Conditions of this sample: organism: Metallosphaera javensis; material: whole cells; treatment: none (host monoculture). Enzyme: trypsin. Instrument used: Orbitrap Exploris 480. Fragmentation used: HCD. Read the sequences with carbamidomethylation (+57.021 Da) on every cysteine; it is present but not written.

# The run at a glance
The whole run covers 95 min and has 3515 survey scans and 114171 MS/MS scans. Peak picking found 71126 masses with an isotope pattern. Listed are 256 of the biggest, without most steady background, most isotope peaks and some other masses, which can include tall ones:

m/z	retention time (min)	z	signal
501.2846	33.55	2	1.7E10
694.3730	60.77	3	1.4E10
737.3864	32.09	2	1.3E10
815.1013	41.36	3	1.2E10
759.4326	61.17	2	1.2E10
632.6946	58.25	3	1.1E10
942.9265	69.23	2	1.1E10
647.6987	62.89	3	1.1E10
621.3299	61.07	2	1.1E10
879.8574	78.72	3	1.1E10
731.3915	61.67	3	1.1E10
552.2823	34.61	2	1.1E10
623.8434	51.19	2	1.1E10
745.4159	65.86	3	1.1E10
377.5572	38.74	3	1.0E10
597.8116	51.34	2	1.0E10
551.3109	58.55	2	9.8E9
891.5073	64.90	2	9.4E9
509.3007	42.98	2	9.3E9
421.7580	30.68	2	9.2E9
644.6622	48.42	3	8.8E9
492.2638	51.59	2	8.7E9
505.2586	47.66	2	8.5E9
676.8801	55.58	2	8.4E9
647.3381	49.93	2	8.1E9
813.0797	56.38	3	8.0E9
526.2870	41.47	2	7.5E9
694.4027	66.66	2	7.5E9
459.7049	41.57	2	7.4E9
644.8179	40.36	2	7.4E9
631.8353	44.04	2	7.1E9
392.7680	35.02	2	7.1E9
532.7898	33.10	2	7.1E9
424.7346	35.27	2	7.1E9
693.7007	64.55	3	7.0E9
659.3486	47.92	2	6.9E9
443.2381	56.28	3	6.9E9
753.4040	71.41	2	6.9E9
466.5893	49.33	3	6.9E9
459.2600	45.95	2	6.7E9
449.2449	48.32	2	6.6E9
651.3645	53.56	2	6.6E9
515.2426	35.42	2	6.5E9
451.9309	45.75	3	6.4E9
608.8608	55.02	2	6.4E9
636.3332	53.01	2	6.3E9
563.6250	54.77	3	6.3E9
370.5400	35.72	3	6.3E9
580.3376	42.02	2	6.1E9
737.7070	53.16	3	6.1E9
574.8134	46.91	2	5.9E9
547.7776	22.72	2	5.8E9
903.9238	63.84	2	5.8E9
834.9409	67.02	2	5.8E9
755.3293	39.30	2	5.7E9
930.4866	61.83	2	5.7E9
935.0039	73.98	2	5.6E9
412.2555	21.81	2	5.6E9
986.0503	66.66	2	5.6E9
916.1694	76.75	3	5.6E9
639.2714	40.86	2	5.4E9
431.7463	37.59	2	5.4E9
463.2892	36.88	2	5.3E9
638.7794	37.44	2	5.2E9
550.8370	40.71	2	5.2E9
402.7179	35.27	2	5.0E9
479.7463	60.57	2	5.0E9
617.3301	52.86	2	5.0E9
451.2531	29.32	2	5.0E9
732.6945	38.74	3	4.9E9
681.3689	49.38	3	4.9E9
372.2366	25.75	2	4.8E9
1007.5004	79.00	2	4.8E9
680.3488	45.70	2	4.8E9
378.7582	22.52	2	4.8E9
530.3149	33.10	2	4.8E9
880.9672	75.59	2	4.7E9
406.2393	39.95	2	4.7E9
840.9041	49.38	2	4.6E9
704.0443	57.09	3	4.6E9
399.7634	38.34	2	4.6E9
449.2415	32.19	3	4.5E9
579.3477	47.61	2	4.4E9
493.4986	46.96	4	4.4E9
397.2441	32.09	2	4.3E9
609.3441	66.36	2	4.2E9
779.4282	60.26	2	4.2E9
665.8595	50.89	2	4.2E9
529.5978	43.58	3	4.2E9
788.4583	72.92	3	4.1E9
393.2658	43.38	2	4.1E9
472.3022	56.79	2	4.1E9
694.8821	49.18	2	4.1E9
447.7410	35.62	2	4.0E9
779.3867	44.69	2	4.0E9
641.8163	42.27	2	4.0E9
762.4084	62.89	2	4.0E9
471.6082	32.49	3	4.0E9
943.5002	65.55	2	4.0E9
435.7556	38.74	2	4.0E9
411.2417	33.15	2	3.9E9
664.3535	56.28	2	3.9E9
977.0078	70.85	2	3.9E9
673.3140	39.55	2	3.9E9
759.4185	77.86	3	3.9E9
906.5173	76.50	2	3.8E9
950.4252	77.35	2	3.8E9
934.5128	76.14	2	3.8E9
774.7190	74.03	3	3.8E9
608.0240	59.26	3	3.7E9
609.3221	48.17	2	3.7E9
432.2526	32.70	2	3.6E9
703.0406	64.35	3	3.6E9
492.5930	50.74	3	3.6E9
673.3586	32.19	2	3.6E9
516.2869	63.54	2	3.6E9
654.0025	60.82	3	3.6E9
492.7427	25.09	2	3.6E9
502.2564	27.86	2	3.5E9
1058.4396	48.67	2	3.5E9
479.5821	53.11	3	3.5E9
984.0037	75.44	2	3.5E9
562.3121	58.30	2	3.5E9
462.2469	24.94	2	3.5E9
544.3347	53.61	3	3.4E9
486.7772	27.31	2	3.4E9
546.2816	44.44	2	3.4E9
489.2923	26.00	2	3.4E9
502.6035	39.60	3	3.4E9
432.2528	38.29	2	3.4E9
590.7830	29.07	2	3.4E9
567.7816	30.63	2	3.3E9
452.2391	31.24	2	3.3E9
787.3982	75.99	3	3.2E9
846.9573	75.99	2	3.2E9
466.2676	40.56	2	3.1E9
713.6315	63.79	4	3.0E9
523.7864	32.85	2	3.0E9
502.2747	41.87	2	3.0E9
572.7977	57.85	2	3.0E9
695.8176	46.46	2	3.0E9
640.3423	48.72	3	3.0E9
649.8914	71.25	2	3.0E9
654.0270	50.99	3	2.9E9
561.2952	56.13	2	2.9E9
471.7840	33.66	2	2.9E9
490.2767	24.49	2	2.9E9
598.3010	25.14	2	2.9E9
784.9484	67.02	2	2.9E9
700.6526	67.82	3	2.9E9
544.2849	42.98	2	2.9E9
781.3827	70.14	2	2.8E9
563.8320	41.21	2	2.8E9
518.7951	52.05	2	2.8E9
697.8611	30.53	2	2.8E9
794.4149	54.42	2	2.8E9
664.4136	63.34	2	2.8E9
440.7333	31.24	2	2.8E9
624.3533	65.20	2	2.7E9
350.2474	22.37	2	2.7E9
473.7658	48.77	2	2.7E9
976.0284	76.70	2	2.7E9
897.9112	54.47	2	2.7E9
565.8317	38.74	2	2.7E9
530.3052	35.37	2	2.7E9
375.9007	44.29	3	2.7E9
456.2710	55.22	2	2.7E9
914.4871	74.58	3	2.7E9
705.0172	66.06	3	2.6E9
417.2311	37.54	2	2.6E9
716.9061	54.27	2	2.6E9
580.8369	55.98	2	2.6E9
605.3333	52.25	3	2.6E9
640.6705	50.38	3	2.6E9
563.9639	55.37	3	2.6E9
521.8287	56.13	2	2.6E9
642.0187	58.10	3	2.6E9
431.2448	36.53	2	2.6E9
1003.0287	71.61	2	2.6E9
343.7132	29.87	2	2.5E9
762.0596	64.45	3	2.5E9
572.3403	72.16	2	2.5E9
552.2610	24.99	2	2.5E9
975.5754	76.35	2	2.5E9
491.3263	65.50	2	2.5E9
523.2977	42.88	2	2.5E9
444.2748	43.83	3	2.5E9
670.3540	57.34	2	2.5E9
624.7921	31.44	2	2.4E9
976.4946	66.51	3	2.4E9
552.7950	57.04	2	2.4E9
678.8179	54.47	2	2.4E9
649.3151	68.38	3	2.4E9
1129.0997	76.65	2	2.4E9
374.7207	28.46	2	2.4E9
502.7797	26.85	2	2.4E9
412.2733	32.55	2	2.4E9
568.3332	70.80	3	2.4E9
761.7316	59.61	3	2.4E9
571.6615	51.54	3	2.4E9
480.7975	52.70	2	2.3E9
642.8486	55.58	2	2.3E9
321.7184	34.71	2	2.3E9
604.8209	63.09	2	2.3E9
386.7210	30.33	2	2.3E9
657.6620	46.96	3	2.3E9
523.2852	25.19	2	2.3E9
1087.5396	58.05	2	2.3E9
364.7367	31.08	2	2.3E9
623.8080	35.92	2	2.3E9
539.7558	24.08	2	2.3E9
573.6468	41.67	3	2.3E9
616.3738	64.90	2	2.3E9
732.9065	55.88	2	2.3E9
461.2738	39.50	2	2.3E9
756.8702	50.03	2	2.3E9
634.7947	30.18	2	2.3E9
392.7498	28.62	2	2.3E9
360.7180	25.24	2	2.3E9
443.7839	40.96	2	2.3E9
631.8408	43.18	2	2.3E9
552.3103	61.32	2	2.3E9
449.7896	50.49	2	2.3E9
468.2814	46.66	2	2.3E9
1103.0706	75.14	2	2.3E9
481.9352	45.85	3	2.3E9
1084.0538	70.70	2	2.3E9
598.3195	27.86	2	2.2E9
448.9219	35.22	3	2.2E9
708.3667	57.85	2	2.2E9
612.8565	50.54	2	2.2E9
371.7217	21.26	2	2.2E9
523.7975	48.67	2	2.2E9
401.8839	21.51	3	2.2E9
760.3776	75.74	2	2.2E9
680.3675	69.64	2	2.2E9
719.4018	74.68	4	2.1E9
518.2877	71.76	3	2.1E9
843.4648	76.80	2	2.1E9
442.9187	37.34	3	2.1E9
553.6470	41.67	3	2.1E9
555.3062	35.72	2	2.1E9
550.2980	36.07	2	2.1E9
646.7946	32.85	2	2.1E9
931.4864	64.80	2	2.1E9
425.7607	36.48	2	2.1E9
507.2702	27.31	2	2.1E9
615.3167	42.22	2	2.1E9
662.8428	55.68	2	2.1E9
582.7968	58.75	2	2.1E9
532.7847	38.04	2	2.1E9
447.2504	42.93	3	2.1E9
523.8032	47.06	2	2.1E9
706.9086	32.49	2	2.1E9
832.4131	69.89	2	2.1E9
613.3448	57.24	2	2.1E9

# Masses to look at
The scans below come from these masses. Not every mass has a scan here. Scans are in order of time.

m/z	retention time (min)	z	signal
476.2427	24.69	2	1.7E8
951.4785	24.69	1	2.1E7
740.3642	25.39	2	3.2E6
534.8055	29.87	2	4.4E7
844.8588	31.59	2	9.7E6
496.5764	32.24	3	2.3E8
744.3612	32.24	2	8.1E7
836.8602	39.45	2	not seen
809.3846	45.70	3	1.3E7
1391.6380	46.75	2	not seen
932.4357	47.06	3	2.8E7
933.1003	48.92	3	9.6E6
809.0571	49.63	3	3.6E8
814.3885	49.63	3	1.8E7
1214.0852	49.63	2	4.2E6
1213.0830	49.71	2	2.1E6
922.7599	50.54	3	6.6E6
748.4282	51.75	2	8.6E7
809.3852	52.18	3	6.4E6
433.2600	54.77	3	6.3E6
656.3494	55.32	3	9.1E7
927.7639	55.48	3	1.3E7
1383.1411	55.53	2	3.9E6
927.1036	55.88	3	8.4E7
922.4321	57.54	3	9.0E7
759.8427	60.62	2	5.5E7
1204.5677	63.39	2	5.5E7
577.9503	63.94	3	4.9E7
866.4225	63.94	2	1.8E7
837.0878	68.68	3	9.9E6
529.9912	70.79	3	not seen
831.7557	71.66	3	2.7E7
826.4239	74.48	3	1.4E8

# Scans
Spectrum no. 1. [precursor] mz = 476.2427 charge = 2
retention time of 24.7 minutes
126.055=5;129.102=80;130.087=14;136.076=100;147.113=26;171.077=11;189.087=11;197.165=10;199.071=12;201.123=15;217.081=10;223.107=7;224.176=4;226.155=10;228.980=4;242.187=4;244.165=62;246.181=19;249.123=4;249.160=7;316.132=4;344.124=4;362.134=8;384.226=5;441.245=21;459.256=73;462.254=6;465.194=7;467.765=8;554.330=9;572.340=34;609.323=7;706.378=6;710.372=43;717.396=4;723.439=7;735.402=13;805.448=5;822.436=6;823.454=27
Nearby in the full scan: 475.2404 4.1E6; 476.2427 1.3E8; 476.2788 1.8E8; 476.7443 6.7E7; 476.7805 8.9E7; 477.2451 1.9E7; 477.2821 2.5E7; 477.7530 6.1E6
Hits:
* ESYLGGTPK 99%
Fragment annotation: 147.113 (y1); 244.165 (y2); 459.256 (y5); 572.340 (y6); 735.402 (y7); 822.436 (y8); 217.081 (b2); 129.102 (y1-H2O); 130.087 (y1-NH3); 226.155 (y2-H2O); 384.226 (y4-H2O); 441.245 (y5-H2O); 554.330 (y6-H2O); 717.396 (y7-H2O); 199.071 (b2-H2O); 362.134 (b3-H2O); 189.087 (a2); 136.076 (Imm-Y)
Probably co-isolated: KLTFSEVK/2 at m/z 476.28, with 242.187 (b2); 246.181 (y2); 462.254 (y4); 609.323 (y5); 706.378 (b6); 710.372 (y6); 805.448 (b7); 823.454 (y7)

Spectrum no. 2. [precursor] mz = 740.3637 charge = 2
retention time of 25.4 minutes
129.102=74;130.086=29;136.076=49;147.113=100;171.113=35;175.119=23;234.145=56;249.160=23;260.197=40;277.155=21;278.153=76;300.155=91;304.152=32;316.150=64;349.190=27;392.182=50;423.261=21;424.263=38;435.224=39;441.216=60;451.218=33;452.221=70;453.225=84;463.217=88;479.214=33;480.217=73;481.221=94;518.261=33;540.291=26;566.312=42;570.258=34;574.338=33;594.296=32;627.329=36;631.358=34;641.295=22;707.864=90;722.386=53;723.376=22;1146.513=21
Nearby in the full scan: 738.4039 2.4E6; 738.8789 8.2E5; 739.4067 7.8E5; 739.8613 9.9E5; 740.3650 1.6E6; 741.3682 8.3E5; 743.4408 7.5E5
Hits:
* EIRDQVM[+15.9949]EEVSK with an M+1 precursor 85%
Fragment annotation: 147.113 (y1); 234.145 (y2); 1146.513 (b9); 129.102 (y1-H2O); 130.086 (y1-NH3); 723.376 (b6-H2O); 707.864 (precursor-CH4SO 2+)

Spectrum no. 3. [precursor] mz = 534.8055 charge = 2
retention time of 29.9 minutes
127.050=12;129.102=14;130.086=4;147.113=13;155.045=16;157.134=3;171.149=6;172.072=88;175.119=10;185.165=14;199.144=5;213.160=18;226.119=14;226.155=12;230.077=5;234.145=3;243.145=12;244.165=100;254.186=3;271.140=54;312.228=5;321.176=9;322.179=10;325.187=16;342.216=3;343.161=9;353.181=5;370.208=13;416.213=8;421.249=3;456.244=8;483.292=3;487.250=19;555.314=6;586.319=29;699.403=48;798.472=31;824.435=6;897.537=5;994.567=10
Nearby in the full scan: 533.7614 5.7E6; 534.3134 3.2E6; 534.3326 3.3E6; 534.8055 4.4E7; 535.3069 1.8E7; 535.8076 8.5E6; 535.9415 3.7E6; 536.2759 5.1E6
Hits:
* GNVVIVAGDPK 99%
Fragment annotation: 147.113 (y1); 244.165 (y2); 416.213 (y4); 487.250 (y5); 586.319 (y6); 699.403 (y7); 798.472 (y8); 897.537 (y9); 172.072 (b2); 271.140 (b3); 370.208 (b4); 483.292 (b5); 129.102 (y1-H2O); 130.086 (y1-NH3); 226.155 (y2-H2O); 155.045 (b2-NH3); 353.181 (b4-NH3); 243.145 (a3); 342.216 (a4); 171.149 (internal VV-CO); 185.165 (internal VI-CO); 199.144 (internal VV); 213.160 (internal VI); 312.228 (internal VVI); 343.161 (internal VAGD)

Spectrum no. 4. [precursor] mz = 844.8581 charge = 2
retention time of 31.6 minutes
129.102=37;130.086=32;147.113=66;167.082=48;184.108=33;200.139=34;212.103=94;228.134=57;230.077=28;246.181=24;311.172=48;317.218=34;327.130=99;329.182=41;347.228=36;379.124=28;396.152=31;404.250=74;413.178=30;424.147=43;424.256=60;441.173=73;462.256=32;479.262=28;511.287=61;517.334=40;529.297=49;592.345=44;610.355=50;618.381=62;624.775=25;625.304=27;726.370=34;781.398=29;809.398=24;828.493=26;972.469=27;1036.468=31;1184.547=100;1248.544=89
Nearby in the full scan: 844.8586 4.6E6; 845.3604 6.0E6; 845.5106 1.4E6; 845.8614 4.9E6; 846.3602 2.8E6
Hits:
* PNDNPDYM[+15.9949]TYDTVK 99%
Fragment annotation: 147.113 (y1); 246.181 (y2); 347.228 (y3); 462.256 (y4); 726.370 (y6); 1036.468 (y8); 1248.544 (y10); 624.775 (y10 2+); 212.103 (b2); 327.130 (b3); 441.173 (b4); 129.102 (y1-H2O); 130.086 (y1-NH3); 809.398 (y7-CH4SO); 972.469 (y8-CH4SO); 1184.547 (y10-CH4SO); 424.147 (b4-NH3); 184.108 (a2); 413.178 (a4)

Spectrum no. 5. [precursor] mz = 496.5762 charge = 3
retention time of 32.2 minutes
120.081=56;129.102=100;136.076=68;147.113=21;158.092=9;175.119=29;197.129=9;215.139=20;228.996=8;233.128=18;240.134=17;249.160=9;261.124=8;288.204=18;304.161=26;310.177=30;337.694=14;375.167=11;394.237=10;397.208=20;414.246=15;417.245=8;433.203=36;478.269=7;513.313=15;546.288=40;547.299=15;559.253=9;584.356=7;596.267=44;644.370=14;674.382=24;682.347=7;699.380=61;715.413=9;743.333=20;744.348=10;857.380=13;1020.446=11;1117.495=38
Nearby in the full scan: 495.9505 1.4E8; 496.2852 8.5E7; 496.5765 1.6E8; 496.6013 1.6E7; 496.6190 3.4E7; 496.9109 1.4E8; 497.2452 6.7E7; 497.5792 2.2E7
Hits:
* LEKPYNFYEER 99%
Fragment annotation: 175.119 (y1); 304.161 (y2); 433.203 (y3); 596.267 (y4); 743.333 (y5); 857.380 (y6); 1020.446 (y7); 1117.495 (y8); 559.253 (y8 2+); 158.092 (y1-NH3); 215.139 (a2); 233.128 (internal PY-CO); 261.124 (internal PY); 375.167 (internal PYN); 120.081 (Imm-F); 136.076 (Imm-Y)
Probably co-isolated: RGVTVADLKEEIR/3 at m/z 495.95, with 288.204 (y2); 414.246 (b4); 417.245 (y3); 513.313 (b5); 546.288 (y4); 674.382 (y5); 699.380 (b7)

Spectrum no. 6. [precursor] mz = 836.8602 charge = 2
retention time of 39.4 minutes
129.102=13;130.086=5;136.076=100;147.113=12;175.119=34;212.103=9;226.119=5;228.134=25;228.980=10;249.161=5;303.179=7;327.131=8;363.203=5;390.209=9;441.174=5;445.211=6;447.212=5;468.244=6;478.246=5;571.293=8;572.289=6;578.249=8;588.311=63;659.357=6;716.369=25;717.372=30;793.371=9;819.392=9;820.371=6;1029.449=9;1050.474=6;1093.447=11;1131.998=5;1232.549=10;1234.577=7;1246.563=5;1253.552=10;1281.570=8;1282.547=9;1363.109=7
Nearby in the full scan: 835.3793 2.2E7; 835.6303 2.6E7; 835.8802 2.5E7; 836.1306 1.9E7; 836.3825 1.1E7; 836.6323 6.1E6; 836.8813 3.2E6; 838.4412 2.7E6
Relative to scan 4, this peptide measures about 16.00 Da lighter. Recurring here: scan 4's b2, b3, b4 and y1. Moved by the same mass: scan 4's y10 to 1232.549.
Hits:
* PNDNPDYMTYDTVK 70%
Fragment annotation: 147.113 (y1); 1232.549 (y10); 212.103 (b2); 327.131 (b3); 441.174 (b4); 129.102 (y1-H2O); 130.086 (y1-NH3); 136.076 (Imm-Y)

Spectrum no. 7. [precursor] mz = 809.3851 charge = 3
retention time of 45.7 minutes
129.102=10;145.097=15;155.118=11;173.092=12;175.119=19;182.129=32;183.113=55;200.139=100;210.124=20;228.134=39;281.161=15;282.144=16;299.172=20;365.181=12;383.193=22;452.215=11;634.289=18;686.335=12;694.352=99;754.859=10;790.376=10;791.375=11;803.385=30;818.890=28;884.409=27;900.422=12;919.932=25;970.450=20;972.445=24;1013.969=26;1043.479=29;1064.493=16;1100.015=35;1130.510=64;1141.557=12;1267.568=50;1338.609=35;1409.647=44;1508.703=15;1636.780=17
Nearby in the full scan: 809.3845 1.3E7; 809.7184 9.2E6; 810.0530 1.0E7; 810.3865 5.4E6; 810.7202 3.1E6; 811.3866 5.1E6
Hits:
* QVATSTAMGAVAAHSAYN[+0.9840]YLNER 98%
Fragment annotation: 175.119 (y1); 694.352 (y5); 972.445 (y7); 1043.479 (y8); 1130.510 (y9); 1267.568 (y10); 634.289 (y10 2+); 1338.609 (y11); 1409.647 (y12); 1508.703 (y13); 754.859 (y13 2+); 1636.780 (y15); 818.890 (y15 2+); 884.409 (y16 2+); 919.932 (y17 2+); 970.450 (y18 2+); 1013.969 (y19 2+); 1064.493 (y20 2+); 1100.015 (y21 2+); 228.134 (b2); 299.172 (b3); 790.376 (b8); 791.375 (y6-H2O); 210.124 (b2-H2O); 281.161 (b3-H2O); 282.144 (b3-NH3); 383.193 (b4-NH3); 900.422 (b10-H2O); 200.139 (a2); 803.385 (precursor-H2O 3+); 145.097 (internal AT-CO); 173.092 (internal AT)

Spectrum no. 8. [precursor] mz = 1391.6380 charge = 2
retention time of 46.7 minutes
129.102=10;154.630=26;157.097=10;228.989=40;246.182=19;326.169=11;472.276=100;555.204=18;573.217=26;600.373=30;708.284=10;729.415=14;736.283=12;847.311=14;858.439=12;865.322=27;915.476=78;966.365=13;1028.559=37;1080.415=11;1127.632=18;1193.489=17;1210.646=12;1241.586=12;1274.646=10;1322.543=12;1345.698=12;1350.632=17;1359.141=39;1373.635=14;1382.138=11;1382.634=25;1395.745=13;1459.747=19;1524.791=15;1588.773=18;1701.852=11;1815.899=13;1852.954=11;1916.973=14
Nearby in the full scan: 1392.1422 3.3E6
Hits:
* SPDGSEYETNLENAM[+15.9949]VIGEEKPEVK with an M+1 precursor 99%
Fragment annotation: 246.182 (y2); 472.276 (y4); 600.373 (y5); 729.415 (y6); 915.476 (y8); 1028.559 (y9); 1127.632 (y10); 1274.646 (y11); 1345.698 (y12); 1459.747 (y13); 1588.773 (y14); 1701.852 (y15); 1815.899 (y16); 1916.973 (y17); 1241.586 (y22 2+); 573.217 (b6); 736.283 (b7); 865.322 (b8); 966.365 (b9); 1080.415 (b10); 1193.489 (b11); 1322.543 (b12); 129.102 (y1-H2O); 1395.745 (y13-CH4SO); 1524.791 (y14-CH4SO); 1852.954 (y17-CH4SO); 555.204 (b6-H2O); 847.311 (b8-H2O); 157.097 (a2); 708.284 (a7); 1359.141 (precursor-CH4SO 2+); 1382.138 (precursor-H2O 2+); 1382.634 (precursor-NH3 2+); 326.169 (internal PEV)

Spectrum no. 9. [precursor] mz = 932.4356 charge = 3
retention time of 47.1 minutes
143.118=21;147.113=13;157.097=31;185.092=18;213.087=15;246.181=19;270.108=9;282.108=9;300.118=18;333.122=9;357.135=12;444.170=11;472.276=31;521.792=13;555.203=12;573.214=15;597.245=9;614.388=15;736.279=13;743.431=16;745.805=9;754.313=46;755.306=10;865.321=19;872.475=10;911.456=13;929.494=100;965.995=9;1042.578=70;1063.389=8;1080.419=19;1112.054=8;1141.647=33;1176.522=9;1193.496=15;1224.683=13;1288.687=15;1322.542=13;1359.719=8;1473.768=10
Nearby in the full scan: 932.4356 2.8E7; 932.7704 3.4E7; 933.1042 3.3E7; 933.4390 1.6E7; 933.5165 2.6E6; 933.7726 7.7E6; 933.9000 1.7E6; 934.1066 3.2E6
Hits:
* SPDGSEYETNLENAM[+15.9949]VIGEEK[+14.0157]PEVK 80%
* PSDGSEYETNLENAM[+15.9949]VIGEEK[+14.0157]PEVK 10%
The peaks leave doubt about the order of one residue pair.
Fragment annotation, assuming the first: 147.113 (y1); 246.181 (y2); 472.276 (y4); 614.388 (y5); 743.431 (y6); 872.475 (y7); 929.494 (y8); 1042.578 (y9); 521.792 (y9 2+); 1141.647 (y10); 1288.687 (y11); 1359.719 (y12); 1473.768 (y13); 965.995 (y17 2+); 1112.054 (y19 2+); 185.092 (b2); 300.118 (b3); 444.170 (b5); 573.214 (b6); 736.279 (b7); 865.321 (b8); 1080.419 (b10); 1193.496 (b11); 1322.542 (b12); 1224.683 (y11-CH4SO); 282.108 (b3-H2O); 555.203 (b6-H2O); 1063.389 (b10-NH3); 157.097 (a2); 213.087 (internal PD); 270.108 (internal PDG); 333.122 (internal NAM[+15.9949])

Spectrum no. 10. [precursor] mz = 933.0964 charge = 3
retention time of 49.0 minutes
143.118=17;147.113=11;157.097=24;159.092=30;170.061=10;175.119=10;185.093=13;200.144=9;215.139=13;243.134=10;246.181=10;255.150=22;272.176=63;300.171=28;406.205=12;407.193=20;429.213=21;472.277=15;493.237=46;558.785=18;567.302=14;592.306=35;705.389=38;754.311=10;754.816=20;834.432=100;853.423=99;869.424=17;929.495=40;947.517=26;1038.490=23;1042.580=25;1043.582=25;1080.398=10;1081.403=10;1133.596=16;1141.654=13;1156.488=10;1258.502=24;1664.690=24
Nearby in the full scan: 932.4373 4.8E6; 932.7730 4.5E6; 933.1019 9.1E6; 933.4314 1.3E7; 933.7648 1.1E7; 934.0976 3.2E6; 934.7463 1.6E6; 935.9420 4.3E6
Hits:
* SPDGSEYETNLENAM[+31.9898]VIGEEKPEVK 35%
Fragment annotation: 147.113 (y1); 246.181 (y2); 472.277 (y4); 185.093 (b2); 157.097 (a2)

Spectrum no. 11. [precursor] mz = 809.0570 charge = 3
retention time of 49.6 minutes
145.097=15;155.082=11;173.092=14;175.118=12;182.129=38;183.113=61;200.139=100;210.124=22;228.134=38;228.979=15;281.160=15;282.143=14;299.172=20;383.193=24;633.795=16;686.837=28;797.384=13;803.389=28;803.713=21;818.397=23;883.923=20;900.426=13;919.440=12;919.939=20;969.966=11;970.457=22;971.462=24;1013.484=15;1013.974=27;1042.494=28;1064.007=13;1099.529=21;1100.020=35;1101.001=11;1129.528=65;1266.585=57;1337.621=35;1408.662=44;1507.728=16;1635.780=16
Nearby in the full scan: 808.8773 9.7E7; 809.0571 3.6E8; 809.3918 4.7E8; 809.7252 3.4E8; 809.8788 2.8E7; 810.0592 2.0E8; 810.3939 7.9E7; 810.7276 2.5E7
Relative to scan 7, the neutral mass is about 0.98 Da lighter. Shared peaks include scan 7's b2, b3 and y1. Shifted by that mass, divided by the ion's charge: scan 7's y7 to 971.462, y8 to 1042.494, y9 to 1129.528, y10 to 1266.585, y10 2+ to 633.795.
Hits:
* QVATSTAMGAVAAHSAYNYLNER 99%
Fragment annotation: 175.118 (y1); 971.462 (y7); 1042.494 (y8); 1129.528 (y9); 1266.585 (y10); 633.795 (y10 2+); 1337.621 (y11); 1408.662 (y12); 1507.728 (y13); 1635.780 (y15); 818.397 (y15 2+); 883.923 (y16 2+); 919.440 (y17 2+); 969.966 (y18 2+); 1013.484 (y19 2+); 1064.007 (y20 2+); 1099.529 (y21 2+); 228.134 (b2); 299.172 (b3); 210.124 (b2-H2O); 281.160 (b3-H2O); 282.143 (b3-NH3); 383.193 (b4-NH3); 900.426 (b10-H2O); 200.139 (a2); 803.389 (precursor-NH3 3+); 145.097 (internal AT-CO); 155.082 (internal AT-H2O); 173.092 (internal AT); 919.939 (y17 2+ isotope)

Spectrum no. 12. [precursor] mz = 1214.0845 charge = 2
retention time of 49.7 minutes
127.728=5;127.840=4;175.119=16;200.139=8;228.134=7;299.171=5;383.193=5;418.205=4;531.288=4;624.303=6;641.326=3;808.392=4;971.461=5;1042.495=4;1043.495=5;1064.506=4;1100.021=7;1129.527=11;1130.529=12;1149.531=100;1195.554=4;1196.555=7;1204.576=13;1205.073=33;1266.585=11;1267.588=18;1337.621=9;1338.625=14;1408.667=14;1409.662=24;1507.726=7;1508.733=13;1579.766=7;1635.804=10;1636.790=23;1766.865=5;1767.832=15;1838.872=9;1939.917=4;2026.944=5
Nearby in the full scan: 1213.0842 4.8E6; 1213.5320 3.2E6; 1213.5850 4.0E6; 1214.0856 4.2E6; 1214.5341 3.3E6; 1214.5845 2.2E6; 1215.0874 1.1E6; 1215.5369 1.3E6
Hits:
* QVATSTAMGAVAAHSAYNYLNER with an M+2 precursor 99%
Fragment annotation: 175.119 (y1); 418.205 (y3); 531.288 (y4); 808.392 (y6); 971.461 (y7); 1042.495 (y8); 1129.527 (y9); 1266.585 (y10); 1337.621 (y11); 1408.667 (y12); 1507.726 (y13); 228.134 (b2); 299.171 (b3); 383.193 (b4-NH3); 641.326 (b7-H2O); 200.139 (a2); 1204.576 (precursor-NH3 2+); 1043.495 (y8 isotope); 1130.529 (y9 isotope); 1205.073 (precursor-NH3 2+ isotope); 1267.588 (y10 isotope); 1338.625 (y11 isotope); 1409.662 (y12 isotope); 1508.733 (y13 isotope)

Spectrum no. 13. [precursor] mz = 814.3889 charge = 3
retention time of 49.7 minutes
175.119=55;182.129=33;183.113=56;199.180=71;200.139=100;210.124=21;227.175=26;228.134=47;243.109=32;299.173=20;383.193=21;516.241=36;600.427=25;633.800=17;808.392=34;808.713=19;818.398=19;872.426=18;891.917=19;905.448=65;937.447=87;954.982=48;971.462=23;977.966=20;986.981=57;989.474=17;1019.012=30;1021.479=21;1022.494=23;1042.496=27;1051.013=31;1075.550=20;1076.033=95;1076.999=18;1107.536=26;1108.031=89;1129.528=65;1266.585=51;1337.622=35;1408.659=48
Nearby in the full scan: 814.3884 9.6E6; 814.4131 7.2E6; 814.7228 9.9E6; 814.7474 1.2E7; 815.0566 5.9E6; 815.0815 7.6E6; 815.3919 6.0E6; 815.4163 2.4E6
Against scan 11, this peptide measures about 16.00 Da heavier. Recurring here: scan 11's y7, y8, y9, y10, y10 2+, y11, y12 and y15 2+. Moved by the same mass, divided by the ion's charge: that scan's y16 2+ to 891.917, y18 2+ to 977.966, y19 2+ to 1021.479.
Hits:
* QVATSTAM[+15.9949]GAVAAHSAYNYLNER 99%
Fragment annotation: 175.119 (y1); 808.392 (y6); 971.462 (y7); 1042.496 (y8); 1129.528 (y9); 1266.585 (y10); 633.800 (y10 2+); 1337.622 (y11); 1408.659 (y12); 818.398 (y15 2+); 891.917 (y16 2+); 977.966 (y18 2+); 1021.479 (y19 2+); 228.134 (b2); 299.173 (b3); 989.474 (y19-CH4SO 2+); 210.124 (b2-H2O); 383.193 (b4-NH3); 200.139 (a2); 808.713 (precursor-NH3 3+)

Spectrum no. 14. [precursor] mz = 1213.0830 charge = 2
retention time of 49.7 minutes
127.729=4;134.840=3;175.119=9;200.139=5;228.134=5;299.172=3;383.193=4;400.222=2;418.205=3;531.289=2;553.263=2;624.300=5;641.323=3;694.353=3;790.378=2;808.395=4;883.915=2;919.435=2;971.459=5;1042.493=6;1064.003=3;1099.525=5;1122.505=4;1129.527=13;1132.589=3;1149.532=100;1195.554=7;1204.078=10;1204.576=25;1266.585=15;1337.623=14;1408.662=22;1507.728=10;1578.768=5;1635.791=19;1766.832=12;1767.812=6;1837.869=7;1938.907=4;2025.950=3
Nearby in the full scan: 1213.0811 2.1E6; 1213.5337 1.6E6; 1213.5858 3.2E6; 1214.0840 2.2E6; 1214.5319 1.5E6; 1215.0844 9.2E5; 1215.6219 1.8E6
The same neutral mass as scan 11, at another charge and at about the same time. Recurring here: that scan's y11, y12, y13, y15, y16 2+, y17 2+, y20 2+ and y21 2+.
Hits:
* QVATSTAMGAVAAHSAYNYLNER 99%
Fragment annotation: 175.119 (y1); 418.205 (y3); 531.289 (y4); 694.353 (y5); 808.395 (y6); 971.459 (y7); 1042.493 (y8); 1129.527 (y9); 1266.585 (y10); 1337.623 (y11); 1408.662 (y12); 1507.728 (y13); 1578.768 (y14); 1635.791 (y15); 1766.832 (y16); 883.915 (y16 2+); 1837.869 (y17); 919.435 (y17 2+); 1938.907 (y18); 2025.950 (y19); 1064.003 (y20 2+); 1099.525 (y21 2+); 228.134 (b2); 299.172 (b3); 400.222 (b4); 790.378 (b8); 383.193 (b4-NH3); 641.323 (b7-H2O); 200.139 (a2); 1204.078 (precursor-H2O 2+); 1204.576 (precursor-NH3 2+)

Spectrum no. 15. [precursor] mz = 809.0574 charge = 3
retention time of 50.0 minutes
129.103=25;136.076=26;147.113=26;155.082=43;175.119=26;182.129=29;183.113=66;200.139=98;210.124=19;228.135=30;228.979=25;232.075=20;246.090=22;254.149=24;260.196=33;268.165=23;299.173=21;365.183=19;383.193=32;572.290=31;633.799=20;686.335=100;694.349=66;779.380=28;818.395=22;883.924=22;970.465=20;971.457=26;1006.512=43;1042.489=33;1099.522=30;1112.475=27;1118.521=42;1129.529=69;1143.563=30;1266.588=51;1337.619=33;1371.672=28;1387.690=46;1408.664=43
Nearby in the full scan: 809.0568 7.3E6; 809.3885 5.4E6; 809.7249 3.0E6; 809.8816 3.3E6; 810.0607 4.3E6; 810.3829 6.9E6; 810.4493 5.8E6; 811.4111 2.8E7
Same neutral mass as scan 14, in a different charge state and at about the same time. Shared peaks include that scan's y7, y8, y9, y10, y11, y12, y16 2+ and y21 2+.
Hits:
* QVATSTAMGAVAAHSAYNYLNER 99%
Fragment annotation: 175.119 (y1); 694.349 (y5); 971.457 (y7); 1042.489 (y8); 1129.529 (y9); 1266.588 (y10); 633.799 (y10 2+); 1337.619 (y11); 1408.664 (y12); 818.395 (y15 2+); 883.924 (y16 2+); 1099.522 (y21 2+); 228.135 (b2); 299.173 (b3); 210.124 (b2-H2O); 383.193 (b4-NH3); 200.139 (a2); 136.076 (Imm-Y)

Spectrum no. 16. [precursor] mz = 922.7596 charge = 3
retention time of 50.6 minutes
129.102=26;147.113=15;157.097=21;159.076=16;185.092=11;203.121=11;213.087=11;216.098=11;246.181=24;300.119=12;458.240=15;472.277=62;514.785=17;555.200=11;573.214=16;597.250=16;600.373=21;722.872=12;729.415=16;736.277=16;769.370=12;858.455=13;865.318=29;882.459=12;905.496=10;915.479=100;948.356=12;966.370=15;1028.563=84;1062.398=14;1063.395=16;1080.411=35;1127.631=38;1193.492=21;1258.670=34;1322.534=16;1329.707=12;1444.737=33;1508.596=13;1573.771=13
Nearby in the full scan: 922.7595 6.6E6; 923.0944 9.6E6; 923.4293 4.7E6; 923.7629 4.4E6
Hits:
* SPDGSEYETNLEN[+0.9840]AMVIGEEKPEVK 85%
* PSDGSEYETNLEN[+0.9840]AMVIGEEKPEVK 10%
The peaks leave doubt about the order of one residue pair.
Fragment annotation, assuming the first: 147.113 (y1); 246.181 (y2); 472.277 (y4); 600.373 (y5); 729.415 (y6); 858.455 (y7); 915.479 (y8); 458.240 (y8 2+); 1028.563 (y9); 514.785 (y9 2+); 1127.631 (y10); 1258.670 (y11); 1329.707 (y12); 1444.737 (y13); 722.872 (y13 2+); 1573.771 (y14); 185.092 (b2); 300.119 (b3); 573.214 (b6); 736.277 (b7); 865.318 (b8); 966.370 (b9); 1080.411 (b10); 1193.492 (b11); 1322.534 (b12); 1508.596 (b14); 129.102 (y1-H2O); 555.200 (b6-H2O); 948.356 (b9-H2O); 1062.398 (b10-H2O); 157.097 (a2); 213.087 (internal PD); 216.098 (internal TN); 1063.395 (b10-H2O isotope)

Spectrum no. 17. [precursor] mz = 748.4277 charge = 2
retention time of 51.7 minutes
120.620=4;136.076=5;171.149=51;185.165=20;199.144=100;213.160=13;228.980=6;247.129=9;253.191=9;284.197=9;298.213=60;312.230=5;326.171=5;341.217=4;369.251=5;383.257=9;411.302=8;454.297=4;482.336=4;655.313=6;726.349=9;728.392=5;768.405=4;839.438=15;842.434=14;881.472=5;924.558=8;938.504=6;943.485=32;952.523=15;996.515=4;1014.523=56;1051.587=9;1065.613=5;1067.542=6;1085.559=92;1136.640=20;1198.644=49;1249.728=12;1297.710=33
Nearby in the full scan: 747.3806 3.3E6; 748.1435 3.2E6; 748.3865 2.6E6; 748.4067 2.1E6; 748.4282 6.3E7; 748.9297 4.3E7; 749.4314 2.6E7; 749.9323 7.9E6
Hits:
* VVVIAATNRPDIID 50%
* VVVIAATNRPDILD 50%
The I/L forms fit the peaks equally well.
Fragment annotation, assuming the first: 247.129 (y2); 728.392 (y6); 842.434 (y7); 943.485 (y8); 1014.523 (y9); 1085.559 (y10); 1198.644 (y11); 1297.710 (y12); 199.144 (b2); 298.213 (b3); 482.336 (b5); 924.558 (b9); 1136.640 (b11); 1249.728 (b12); 996.515 (y9-H2O); 1067.542 (y10-H2O); 171.149 (a2); 185.165 (internal VI-CO); 213.160 (internal VI); 284.197 (internal VIA); 312.230 (internal VVI); 326.171 (internal PDI)

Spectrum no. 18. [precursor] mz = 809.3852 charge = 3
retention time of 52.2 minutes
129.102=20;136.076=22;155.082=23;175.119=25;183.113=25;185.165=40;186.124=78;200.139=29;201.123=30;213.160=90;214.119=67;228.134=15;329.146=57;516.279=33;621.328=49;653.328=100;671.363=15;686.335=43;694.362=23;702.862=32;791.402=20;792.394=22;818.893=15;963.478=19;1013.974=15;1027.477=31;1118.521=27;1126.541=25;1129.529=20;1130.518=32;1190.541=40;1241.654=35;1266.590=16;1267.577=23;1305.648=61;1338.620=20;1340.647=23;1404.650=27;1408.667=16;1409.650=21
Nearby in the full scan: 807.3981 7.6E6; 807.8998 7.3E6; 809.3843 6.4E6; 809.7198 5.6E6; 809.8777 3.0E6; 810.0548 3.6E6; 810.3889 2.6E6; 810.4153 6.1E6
Same precursor as scan 7, but 6 min later. Recurring here: scan 7's y1, y5, y9, y10, y11, y12, y15 2+ and y19 2+.
Hits:
* QVATSTAMGAVAAHSAYN[+0.9840]YLNER 80%
Fragment annotation: 175.119 (y1); 694.362 (y5); 1130.518 (y9); 1267.577 (y10); 1338.620 (y11); 1409.650 (y12); 818.893 (y15 2+); 1013.974 (y19 2+); 228.134 (b2); 200.139 (a2); 136.076 (Imm-Y)

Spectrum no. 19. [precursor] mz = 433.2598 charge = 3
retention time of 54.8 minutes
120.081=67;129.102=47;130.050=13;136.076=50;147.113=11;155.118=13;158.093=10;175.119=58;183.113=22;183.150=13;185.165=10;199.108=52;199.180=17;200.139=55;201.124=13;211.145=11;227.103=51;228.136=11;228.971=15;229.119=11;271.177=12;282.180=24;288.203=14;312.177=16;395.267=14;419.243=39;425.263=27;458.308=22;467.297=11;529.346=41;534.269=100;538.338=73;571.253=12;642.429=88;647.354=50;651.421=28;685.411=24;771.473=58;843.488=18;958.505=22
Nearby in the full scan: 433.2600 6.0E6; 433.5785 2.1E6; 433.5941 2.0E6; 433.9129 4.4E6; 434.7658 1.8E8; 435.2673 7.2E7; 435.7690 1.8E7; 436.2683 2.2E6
Hits:
* GAKPIALLDMIR 99%
Fragment annotation: 175.119 (y1); 288.203 (y2); 419.243 (y3); 534.269 (y4); 647.354 (y5); 467.297 (b5); 538.338 (b6); 651.421 (b7); 158.093 (y1-NH3); 271.177 (y2-NH3); 120.081 (b3-H2O 2+); 282.180 (internal PIA); 395.267 (internal PIAL)

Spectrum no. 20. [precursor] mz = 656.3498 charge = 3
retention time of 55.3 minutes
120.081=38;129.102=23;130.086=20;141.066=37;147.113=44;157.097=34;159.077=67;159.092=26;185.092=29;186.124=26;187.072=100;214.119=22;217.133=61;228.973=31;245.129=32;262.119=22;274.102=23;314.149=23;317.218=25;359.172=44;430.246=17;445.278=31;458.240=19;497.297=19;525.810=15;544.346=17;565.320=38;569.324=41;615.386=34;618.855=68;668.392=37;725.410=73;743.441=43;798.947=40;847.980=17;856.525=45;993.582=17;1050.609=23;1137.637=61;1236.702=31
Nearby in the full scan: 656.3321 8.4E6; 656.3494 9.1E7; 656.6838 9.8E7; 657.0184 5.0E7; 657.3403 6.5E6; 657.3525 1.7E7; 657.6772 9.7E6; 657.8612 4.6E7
Hits:
* GESPFNVVSGHLQAVGAGIK 99%
Fragment annotation: 147.113 (y1); 317.218 (y3); 445.278 (y5); 544.346 (y6); 615.386 (y7); 743.441 (y8); 856.525 (y9); 993.582 (y10); 497.297 (y10 2+); 1050.609 (y11); 525.810 (y11 2+); 1137.637 (y12); 569.324 (y12 2+); 1236.702 (y13); 618.855 (y13 2+); 668.392 (y14 2+); 725.410 (y15 2+); 798.947 (y16 2+); 565.320 (y17 3+); 187.072 (b2); 274.102 (b3); 129.102 (y1-H2O); 130.086 (y1-NH3); 159.077 (a2); 157.097 (internal VG); 185.092 (internal SP); 186.124 (internal NV-CO); 214.119 (internal NV); 217.133 (internal PF-CO); 245.129 (internal PF); 262.119 (internal FN); 359.172 (internal PFN); 458.240 (internal PFNV); 120.081 (Imm-F)

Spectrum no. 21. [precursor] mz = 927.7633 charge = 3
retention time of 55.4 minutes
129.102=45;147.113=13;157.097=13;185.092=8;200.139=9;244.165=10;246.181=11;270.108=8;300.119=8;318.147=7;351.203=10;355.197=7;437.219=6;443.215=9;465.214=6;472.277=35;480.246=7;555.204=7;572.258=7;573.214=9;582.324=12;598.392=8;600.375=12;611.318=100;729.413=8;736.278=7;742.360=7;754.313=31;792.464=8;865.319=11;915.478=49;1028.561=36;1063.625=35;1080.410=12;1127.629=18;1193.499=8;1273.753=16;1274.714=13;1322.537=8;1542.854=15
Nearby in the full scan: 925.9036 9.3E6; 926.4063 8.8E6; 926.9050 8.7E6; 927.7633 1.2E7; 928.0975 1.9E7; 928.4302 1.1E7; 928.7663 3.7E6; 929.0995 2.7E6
Compared with scan 16, the neutral mass is about 15.01 Da heavier. Recurring here: scan 16's y1, y2, y4, y5, y6, y8, y9 and y10.
Hits:
* SPDGSEYETNLENAM[+15.9949]VIGEEKPEVK 98%
Fragment annotation: 147.113 (y1); 246.181 (y2); 472.277 (y4); 600.375 (y5); 729.413 (y6); 915.478 (y8); 1028.561 (y9); 1127.629 (y10); 185.092 (b2); 300.119 (b3); 573.214 (b6); 736.278 (b7); 865.319 (b8); 1080.410 (b10); 1193.499 (b11); 1322.537 (b12); 129.102 (y1-H2O); 555.204 (b6-H2O); 157.097 (a2); 270.108 (internal PDG); 318.147 (internal AM[+15.9949]V); 355.197 (internal EKP)

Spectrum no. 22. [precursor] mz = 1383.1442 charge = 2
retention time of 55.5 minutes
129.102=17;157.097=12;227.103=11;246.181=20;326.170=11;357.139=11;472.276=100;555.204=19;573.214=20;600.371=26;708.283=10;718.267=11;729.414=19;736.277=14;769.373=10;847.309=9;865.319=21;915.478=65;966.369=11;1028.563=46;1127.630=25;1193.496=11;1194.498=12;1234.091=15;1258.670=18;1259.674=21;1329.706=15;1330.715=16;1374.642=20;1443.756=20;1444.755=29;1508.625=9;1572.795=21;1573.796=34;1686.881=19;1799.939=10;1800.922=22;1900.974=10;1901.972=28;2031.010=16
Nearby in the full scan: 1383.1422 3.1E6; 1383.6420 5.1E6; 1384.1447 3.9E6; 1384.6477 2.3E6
Against scan 16, this peptide measures about 0.98 Da lighter. Shared peaks include scan 16's y4, y5, y6, y8, y9, y10, y11 and y12. Moved by the same mass: scan 16's y13 to 1443.756, y14 to 1572.795.
Hits:
* SPDGSEYETNLENAMVIGEEKPEVK 99%
Fragment annotation: 246.181 (y2); 472.276 (y4); 600.371 (y5); 729.414 (y6); 915.478 (y8); 1028.563 (y9); 1127.630 (y10); 1258.670 (y11); 1329.706 (y12); 1443.756 (y13); 1572.795 (y14); 1900.974 (y17); 357.139 (b4); 573.214 (b6); 736.277 (b7); 865.319 (b8); 966.369 (b9); 1193.496 (b11); 129.102 (y1-H2O); 555.204 (b6-H2O); 718.267 (b7-H2O); 847.309 (b8-H2O); 157.097 (a2); 708.283 (a7); 1374.642 (precursor-NH3 2+); 227.103 (internal PE); 326.170 (internal PEV); 1194.498 (b11 isotope); 1259.674 (y11 isotope); 1330.715 (y12 isotope); 1444.755 (y13 isotope); 1573.796 (y14 isotope)

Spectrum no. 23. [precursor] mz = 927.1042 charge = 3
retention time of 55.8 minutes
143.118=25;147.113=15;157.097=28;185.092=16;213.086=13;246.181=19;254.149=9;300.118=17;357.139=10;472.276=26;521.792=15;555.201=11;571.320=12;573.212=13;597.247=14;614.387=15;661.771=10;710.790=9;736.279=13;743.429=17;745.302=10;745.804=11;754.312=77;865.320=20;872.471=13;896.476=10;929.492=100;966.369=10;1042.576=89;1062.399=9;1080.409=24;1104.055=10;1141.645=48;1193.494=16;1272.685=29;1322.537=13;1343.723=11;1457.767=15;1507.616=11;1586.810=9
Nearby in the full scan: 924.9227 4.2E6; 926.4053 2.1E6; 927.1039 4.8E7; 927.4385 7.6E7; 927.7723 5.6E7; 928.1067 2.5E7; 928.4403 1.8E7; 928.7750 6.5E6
Compared with scan 22, the neutral mass is about 14.02 Da heavier. Shared peaks include scan 22's b4, b6, b7, b8, b9, b11, y2 and y4. Shifted by that mass: scan 22's y5 to 614.387, y6 to 743.429, y8 to 929.492, y9 to 1042.576, y10 to 1141.645.
Hits:
* SPDGSEYETNLENAMVIGEEK[+14.0157]PEVK 60%
* PSDGSEYETNLENAMVIGEEK[+14.0157]PEVK 30%
The peaks leave doubt about the order of one residue pair.
Fragment annotation, assuming the first: 147.113 (y1); 246.181 (y2); 472.276 (y4); 614.387 (y5); 743.429 (y6); 872.471 (y7); 929.492 (y8); 1042.576 (y9); 521.792 (y9 2+); 1141.645 (y10); 571.320 (y10 2+); 1272.685 (y11); 1343.723 (y12); 1457.767 (y13); 1586.810 (y14); 1104.055 (y19 2+); 185.092 (b2); 300.118 (b3); 357.139 (b4); 573.212 (b6); 736.279 (b7); 865.320 (b8); 966.369 (b9); 1080.409 (b10); 1193.494 (b11); 1322.537 (b12); 1507.616 (b14); 555.201 (b6-H2O); 1062.399 (b10-H2O); 157.097 (a2); 213.086 (internal PD)

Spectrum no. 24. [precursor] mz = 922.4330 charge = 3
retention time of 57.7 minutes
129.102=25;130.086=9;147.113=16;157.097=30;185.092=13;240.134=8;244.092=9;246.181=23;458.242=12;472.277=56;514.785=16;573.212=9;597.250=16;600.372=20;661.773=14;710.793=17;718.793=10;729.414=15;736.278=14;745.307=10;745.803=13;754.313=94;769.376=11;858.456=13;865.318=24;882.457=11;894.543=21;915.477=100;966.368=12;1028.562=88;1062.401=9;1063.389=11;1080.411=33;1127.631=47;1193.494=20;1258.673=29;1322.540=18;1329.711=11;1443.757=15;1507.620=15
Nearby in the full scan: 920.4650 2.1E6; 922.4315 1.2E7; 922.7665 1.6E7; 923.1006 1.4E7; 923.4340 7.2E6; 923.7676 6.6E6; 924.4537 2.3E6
The same neutral mass as scan 22, at another charge, but 2 min later. Recurring here: that scan's y5, y6, y8, y9, y10, y11, y12 and y13.
Hits:
* SPDGSEYETNLENAMVIGEEKPEVK 60%
* PSDGSEYETNLENAMVIGEEKPEVK 40%
The peaks leave doubt about the order of one residue pair.
Fragment annotation, assuming the first: 147.113 (y1); 246.181 (y2); 472.277 (y4); 600.372 (y5); 729.414 (y6); 858.456 (y7); 915.477 (y8); 458.242 (y8 2+); 1028.562 (y9); 514.785 (y9 2+); 1127.631 (y10); 1258.673 (y11); 1329.711 (y12); 1443.757 (y13); 185.092 (b2); 573.212 (b6); 736.278 (b7); 865.318 (b8); 966.368 (b9); 1080.411 (b10); 1193.494 (b11); 1322.540 (b12); 1507.620 (b14); 129.102 (y1-H2O); 130.086 (y1-NH3); 1062.401 (b10-H2O); 1063.389 (b10-NH3); 157.097 (a2); 244.092 (internal EN)

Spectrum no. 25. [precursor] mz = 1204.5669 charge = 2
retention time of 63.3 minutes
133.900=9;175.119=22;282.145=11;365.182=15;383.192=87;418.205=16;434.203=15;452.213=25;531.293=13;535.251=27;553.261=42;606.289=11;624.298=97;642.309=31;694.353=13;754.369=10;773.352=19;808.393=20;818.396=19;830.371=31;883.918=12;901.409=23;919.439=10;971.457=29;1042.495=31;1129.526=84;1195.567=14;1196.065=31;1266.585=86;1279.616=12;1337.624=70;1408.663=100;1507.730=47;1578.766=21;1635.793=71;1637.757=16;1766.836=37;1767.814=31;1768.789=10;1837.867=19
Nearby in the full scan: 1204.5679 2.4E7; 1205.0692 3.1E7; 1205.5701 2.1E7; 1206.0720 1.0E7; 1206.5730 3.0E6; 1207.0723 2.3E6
Compared with scan 11, this peptide measures about 17.03 Da lighter. Recurring here: that scan's y10, y11, y12, y13, y15, y15 2+, y16 2+ and y17 2+. Moved by the same mass: scan 11's b3 to 282.145.
Hits:
* [-17.0265]-QVATSTAMGAVAAHSAYNYLNER 99%
Fragment annotation: 175.119 (y1); 418.205 (y3); 531.293 (y4); 694.353 (y5); 808.393 (y6); 971.457 (y7); 1042.495 (y8); 1129.526 (y9); 1266.585 (y10); 1337.624 (y11); 1408.663 (y12); 1507.730 (y13); 754.369 (y13 2+); 1578.766 (y14); 1635.793 (y15); 818.396 (y15 2+); 1766.836 (y16); 883.918 (y16 2+); 1837.867 (y17); 919.439 (y17 2+); 282.145 (b3); 383.192 (b4); 642.309 (b7); 773.352 (b8); 830.371 (b9); 901.409 (b10); 1279.616 (b14); 365.182 (b4-H2O); 452.213 (b5-H2O); 553.261 (b6-H2O); 624.298 (b7-H2O); 1195.567 (precursor-H2O 2+); 1196.065 (precursor-NH3 2+)

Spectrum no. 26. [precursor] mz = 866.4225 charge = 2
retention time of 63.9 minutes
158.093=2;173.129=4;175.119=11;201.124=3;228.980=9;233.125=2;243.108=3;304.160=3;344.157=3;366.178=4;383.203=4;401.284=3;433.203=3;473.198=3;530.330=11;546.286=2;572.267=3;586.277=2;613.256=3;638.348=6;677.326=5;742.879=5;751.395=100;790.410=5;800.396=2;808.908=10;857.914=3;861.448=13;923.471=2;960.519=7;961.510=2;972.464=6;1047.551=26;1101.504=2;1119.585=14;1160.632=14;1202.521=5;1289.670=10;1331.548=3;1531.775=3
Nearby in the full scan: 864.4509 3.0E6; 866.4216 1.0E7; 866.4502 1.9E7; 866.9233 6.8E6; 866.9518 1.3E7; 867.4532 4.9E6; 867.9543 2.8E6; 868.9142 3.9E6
Hits:
* DDPERPVFMDELLR 99%
Fragment annotation: 175.119 (y1); 401.284 (y3); 530.330 (y4); 923.471 (y7); 1119.585 (y9); 638.348 (y10 2+); 751.395 (y12 2+); 808.908 (y13 2+); 613.256 (b5); 1202.521 (b10); 1331.548 (b11); 158.093 (y1-NH3); 742.879 (y12-NH3 2+); 800.396 (y13-NH3 2+); 857.914 (precursor-NH3 2+); 383.203 (internal PER)
Probably co-isolated: VTGGQEISVAIMLEER/2 at m/z 866.45, with 201.124 (b2); 304.160 (y2); 433.203 (y3); 546.286 (y4); 572.267 (b6); 677.326 (y5); 790.410 (y6); 861.448 (y7); 960.519 (y8); 1047.551 (y9); 1160.632 (y10); 1289.670 (y11); 1531.775 (y14)

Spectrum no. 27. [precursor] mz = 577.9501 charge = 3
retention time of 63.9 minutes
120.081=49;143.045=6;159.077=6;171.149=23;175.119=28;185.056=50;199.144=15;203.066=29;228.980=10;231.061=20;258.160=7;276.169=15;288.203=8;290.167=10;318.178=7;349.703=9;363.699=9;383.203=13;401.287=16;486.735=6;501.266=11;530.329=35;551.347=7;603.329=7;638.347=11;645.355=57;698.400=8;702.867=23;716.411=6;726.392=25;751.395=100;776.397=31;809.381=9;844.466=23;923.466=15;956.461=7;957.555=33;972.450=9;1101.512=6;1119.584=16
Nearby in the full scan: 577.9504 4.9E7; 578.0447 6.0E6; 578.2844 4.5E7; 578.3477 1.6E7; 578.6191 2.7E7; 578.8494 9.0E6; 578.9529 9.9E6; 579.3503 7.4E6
Same neutral mass as scan 26, in a different charge state and at about the same time. The peaks in common include scan 26's y1, y3, y4, y7, y9, y10 2+ and y12 2+.
Hits:
* DDPERPVFMDELLR 99%
Fragment annotation: 175.119 (y1); 288.203 (y2); 401.287 (y3); 530.329 (y4); 645.355 (y5); 776.397 (y6); 923.466 (y7); 1119.584 (y9); 638.347 (y10 2+); 702.867 (y11 2+); 751.395 (y12 2+); 501.266 (y12 3+); 231.061 (b2); 809.381 (b7); 203.066 (a2); 383.203 (internal PER); 726.392 (internal PERPVF); 120.081 (Imm-F)

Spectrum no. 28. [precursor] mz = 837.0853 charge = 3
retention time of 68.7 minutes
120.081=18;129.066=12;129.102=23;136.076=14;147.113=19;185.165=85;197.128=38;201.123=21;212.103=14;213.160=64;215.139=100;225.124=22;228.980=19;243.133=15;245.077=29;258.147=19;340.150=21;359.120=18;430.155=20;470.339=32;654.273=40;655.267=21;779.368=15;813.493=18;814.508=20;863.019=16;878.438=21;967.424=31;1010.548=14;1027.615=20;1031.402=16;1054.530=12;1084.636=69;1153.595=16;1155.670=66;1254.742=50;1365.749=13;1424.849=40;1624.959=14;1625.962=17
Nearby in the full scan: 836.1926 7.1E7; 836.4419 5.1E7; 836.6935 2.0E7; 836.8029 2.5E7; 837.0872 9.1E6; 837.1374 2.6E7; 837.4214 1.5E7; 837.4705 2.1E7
Hits:
* VIVFNLSGHGLLDLPNYESM[+15.9949]M[+15.9949]K 60%
Fragment annotation: 147.113 (y1); 1031.402 (y8); 213.160 (b2); 1365.749 (b13); 129.102 (y1-H2O); 967.424 (y8-CH4SO); 185.165 (a2); 258.147 (internal LSG); 120.081 (Imm-F); 136.076 (Imm-Y)

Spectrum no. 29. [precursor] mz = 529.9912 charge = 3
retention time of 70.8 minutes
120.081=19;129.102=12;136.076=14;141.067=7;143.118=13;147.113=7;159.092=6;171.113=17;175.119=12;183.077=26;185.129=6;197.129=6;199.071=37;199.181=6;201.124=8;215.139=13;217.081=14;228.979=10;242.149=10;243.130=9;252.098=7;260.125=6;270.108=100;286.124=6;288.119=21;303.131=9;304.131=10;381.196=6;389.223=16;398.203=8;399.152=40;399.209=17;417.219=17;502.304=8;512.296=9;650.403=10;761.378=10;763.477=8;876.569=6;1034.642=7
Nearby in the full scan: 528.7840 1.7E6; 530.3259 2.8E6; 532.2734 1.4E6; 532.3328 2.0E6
Hits:
* LGAGALASALIYALKR 90%
Fragment annotation: 175.119 (y1); 650.403 (y5); 763.477 (y6); 876.569 (y7); 1034.642 (y9); 171.113 (b2); 242.149 (b3); 143.118 (a2); 136.076 (Imm-Y)

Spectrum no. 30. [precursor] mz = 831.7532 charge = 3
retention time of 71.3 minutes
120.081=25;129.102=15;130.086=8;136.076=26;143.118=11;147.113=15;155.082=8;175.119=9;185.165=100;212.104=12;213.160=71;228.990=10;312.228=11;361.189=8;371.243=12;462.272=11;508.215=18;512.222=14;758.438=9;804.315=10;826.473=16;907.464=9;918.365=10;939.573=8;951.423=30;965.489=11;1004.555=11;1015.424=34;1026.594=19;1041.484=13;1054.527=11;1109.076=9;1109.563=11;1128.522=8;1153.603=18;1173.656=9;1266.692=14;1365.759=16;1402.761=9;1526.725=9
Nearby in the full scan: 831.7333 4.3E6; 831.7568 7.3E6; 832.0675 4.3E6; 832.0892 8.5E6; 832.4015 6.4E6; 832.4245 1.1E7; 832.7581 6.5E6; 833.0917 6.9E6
Hits:
* VIVFNLSGHGLLDLPNYESM[+15.9949]MK 45%
* VIVFNLSGHGLLDLPNYESMM[+15.9949]K 45%
The fragments leave the site open.
Fragment annotation, assuming the first: 147.113 (y1); 512.222 (y4); 804.315 (y6); 918.365 (y7); 1015.424 (y8); 508.215 (y8 2+); 1128.522 (y9); 1526.725 (y13); 213.160 (b2); 312.228 (b3); 1365.759 (b13); 129.102 (y1-H2O); 130.086 (y1-NH3); 361.189 (y3-CH4SO); 951.423 (y8-CH4SO); 185.165 (a2); 212.104 (internal PN); 120.081 (Imm-F); 136.076 (Imm-Y)

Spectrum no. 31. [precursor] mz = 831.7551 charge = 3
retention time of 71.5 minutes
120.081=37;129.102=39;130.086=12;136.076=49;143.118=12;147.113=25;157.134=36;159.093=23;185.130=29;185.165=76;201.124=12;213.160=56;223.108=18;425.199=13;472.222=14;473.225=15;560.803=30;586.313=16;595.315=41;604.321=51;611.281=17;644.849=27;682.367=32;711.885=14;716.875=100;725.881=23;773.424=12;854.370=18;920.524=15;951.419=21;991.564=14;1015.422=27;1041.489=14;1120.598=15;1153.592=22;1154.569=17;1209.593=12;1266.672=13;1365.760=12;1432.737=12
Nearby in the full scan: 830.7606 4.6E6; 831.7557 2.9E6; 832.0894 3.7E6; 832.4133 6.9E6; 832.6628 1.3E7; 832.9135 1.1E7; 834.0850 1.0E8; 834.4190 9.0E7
Hits:
* VIVFNLSGHGLLDLPNYESM[+15.9949]MK 30%
* VIVFNLSGHGLLDLPNYESMM[+15.9949]K 30%
The fragments leave the site open.
Fragment annotation, assuming the first: 147.113 (y1); 1015.422 (y8); 213.160 (b2); 1365.760 (b13); 129.102 (y1-H2O); 130.086 (y1-NH3); 854.370 (y7-CH4SO); 951.419 (y8-CH4SO); 1120.598 (b11-NH3); 560.803 (b11-NH3 2+); 185.165 (a2); 120.081 (Imm-F); 136.076 (Imm-Y)

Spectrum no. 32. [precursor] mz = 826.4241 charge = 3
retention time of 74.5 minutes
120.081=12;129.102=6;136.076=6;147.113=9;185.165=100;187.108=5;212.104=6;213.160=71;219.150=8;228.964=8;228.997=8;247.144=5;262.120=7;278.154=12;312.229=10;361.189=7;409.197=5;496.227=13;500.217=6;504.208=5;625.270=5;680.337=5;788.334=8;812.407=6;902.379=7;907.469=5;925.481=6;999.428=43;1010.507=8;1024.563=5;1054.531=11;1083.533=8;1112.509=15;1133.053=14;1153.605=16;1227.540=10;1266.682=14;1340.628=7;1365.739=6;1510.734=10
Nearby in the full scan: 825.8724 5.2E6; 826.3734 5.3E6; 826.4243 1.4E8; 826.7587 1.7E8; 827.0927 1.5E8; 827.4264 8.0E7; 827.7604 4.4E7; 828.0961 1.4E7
Hits:
* VIVFNLSGHGLLDLPNYESMMK 99%
Fragment annotation: 147.113 (y1); 278.154 (y2); 409.197 (y3); 496.227 (y4); 625.270 (y5); 788.334 (y6); 902.379 (y7); 999.428 (y8); 500.217 (y8 2+); 1112.509 (y9); 1227.540 (y10); 1340.628 (y11); 1510.734 (y13); 1083.533 (y19 2+); 1133.053 (y20 2+); 213.160 (b2); 312.229 (b3); 1024.563 (b10); 1365.739 (b13); 129.102 (y1-H2O); 185.165 (a2); 212.104 (internal PN); 219.150 (internal VF-CO); 247.144 (internal VF); 262.120 (internal FN); 361.189 (internal VFN); 504.208 (internal PNYE); 120.081 (Imm-F); 136.076 (Imm-Y)

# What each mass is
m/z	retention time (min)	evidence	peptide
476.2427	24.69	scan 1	ESYLGGTPK
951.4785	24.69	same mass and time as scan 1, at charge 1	ESYLGGTPK
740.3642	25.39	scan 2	EIRDQVM[+15.9949]EEVSK with an M+1 precursor
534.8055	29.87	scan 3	GNVVIVAGDPK
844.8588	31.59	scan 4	PNDNPDYM[+15.9949]TYDTVK
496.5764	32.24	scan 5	LEKPYNFYEER
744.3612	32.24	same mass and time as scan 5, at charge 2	LEKPYNFYEER
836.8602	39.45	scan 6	PNDNPDYMTYDTVK (uncertain)
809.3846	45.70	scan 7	QVATSTAMGAVAAHSAYN[+0.9840]YLNER
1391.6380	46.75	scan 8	SPDGSEYETNLENAM[+15.9949]VIGEEKPEVK with an M+1 precursor
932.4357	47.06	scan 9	SPDGSEYETNLENAM[+15.9949]VIGEEK[+14.0157]PEVK (uncertain)
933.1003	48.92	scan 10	SPDGSEYETNLENAM[+31.9898]VIGEEKPEVK (only a guess)
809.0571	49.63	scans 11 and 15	QVATSTAMGAVAAHSAYNYLNER
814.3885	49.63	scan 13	QVATSTAM[+15.9949]GAVAAHSAYNYLNER
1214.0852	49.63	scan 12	QVATSTAMGAVAAHSAYNYLNER with an M+2 precursor
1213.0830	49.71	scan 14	QVATSTAMGAVAAHSAYNYLNER
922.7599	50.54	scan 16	SPDGSEYETNLEN[+0.9840]AMVIGEEKPEVK
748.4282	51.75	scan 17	VVVIAATNRPDIID (I or L uncertain)
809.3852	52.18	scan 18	QVATSTAMGAVAAHSAYN[+0.9840]YLNER (uncertain)
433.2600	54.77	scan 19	GAKPIALLDMIR
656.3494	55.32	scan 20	GESPFNVVSGHLQAVGAGIK
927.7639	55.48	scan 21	SPDGSEYETNLENAM[+15.9949]VIGEEKPEVK
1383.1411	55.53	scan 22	SPDGSEYETNLENAMVIGEEKPEVK
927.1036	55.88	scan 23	SPDGSEYETNLENAMVIGEEK[+14.0157]PEVK (uncertain)
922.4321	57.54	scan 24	SPDGSEYETNLENAMVIGEEKPEVK (uncertain)
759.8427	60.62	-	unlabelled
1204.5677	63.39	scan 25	[-17.0265]-QVATSTAMGAVAAHSAYNYLNER
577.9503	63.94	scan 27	DDPERPVFMDELLR
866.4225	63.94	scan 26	DDPERPVFMDELLR
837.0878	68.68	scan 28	VIVFNLSGHGLLDLPNYESM[+15.9949]M[+15.9949]K (uncertain)
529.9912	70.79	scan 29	LGAGALASALIYALKR
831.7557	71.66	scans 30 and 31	VIVFNLSGHGLLDLPNYESM[+15.9949]MK (site uncertain)
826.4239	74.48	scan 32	VIVFNLSGHGLLDLPNYESMMK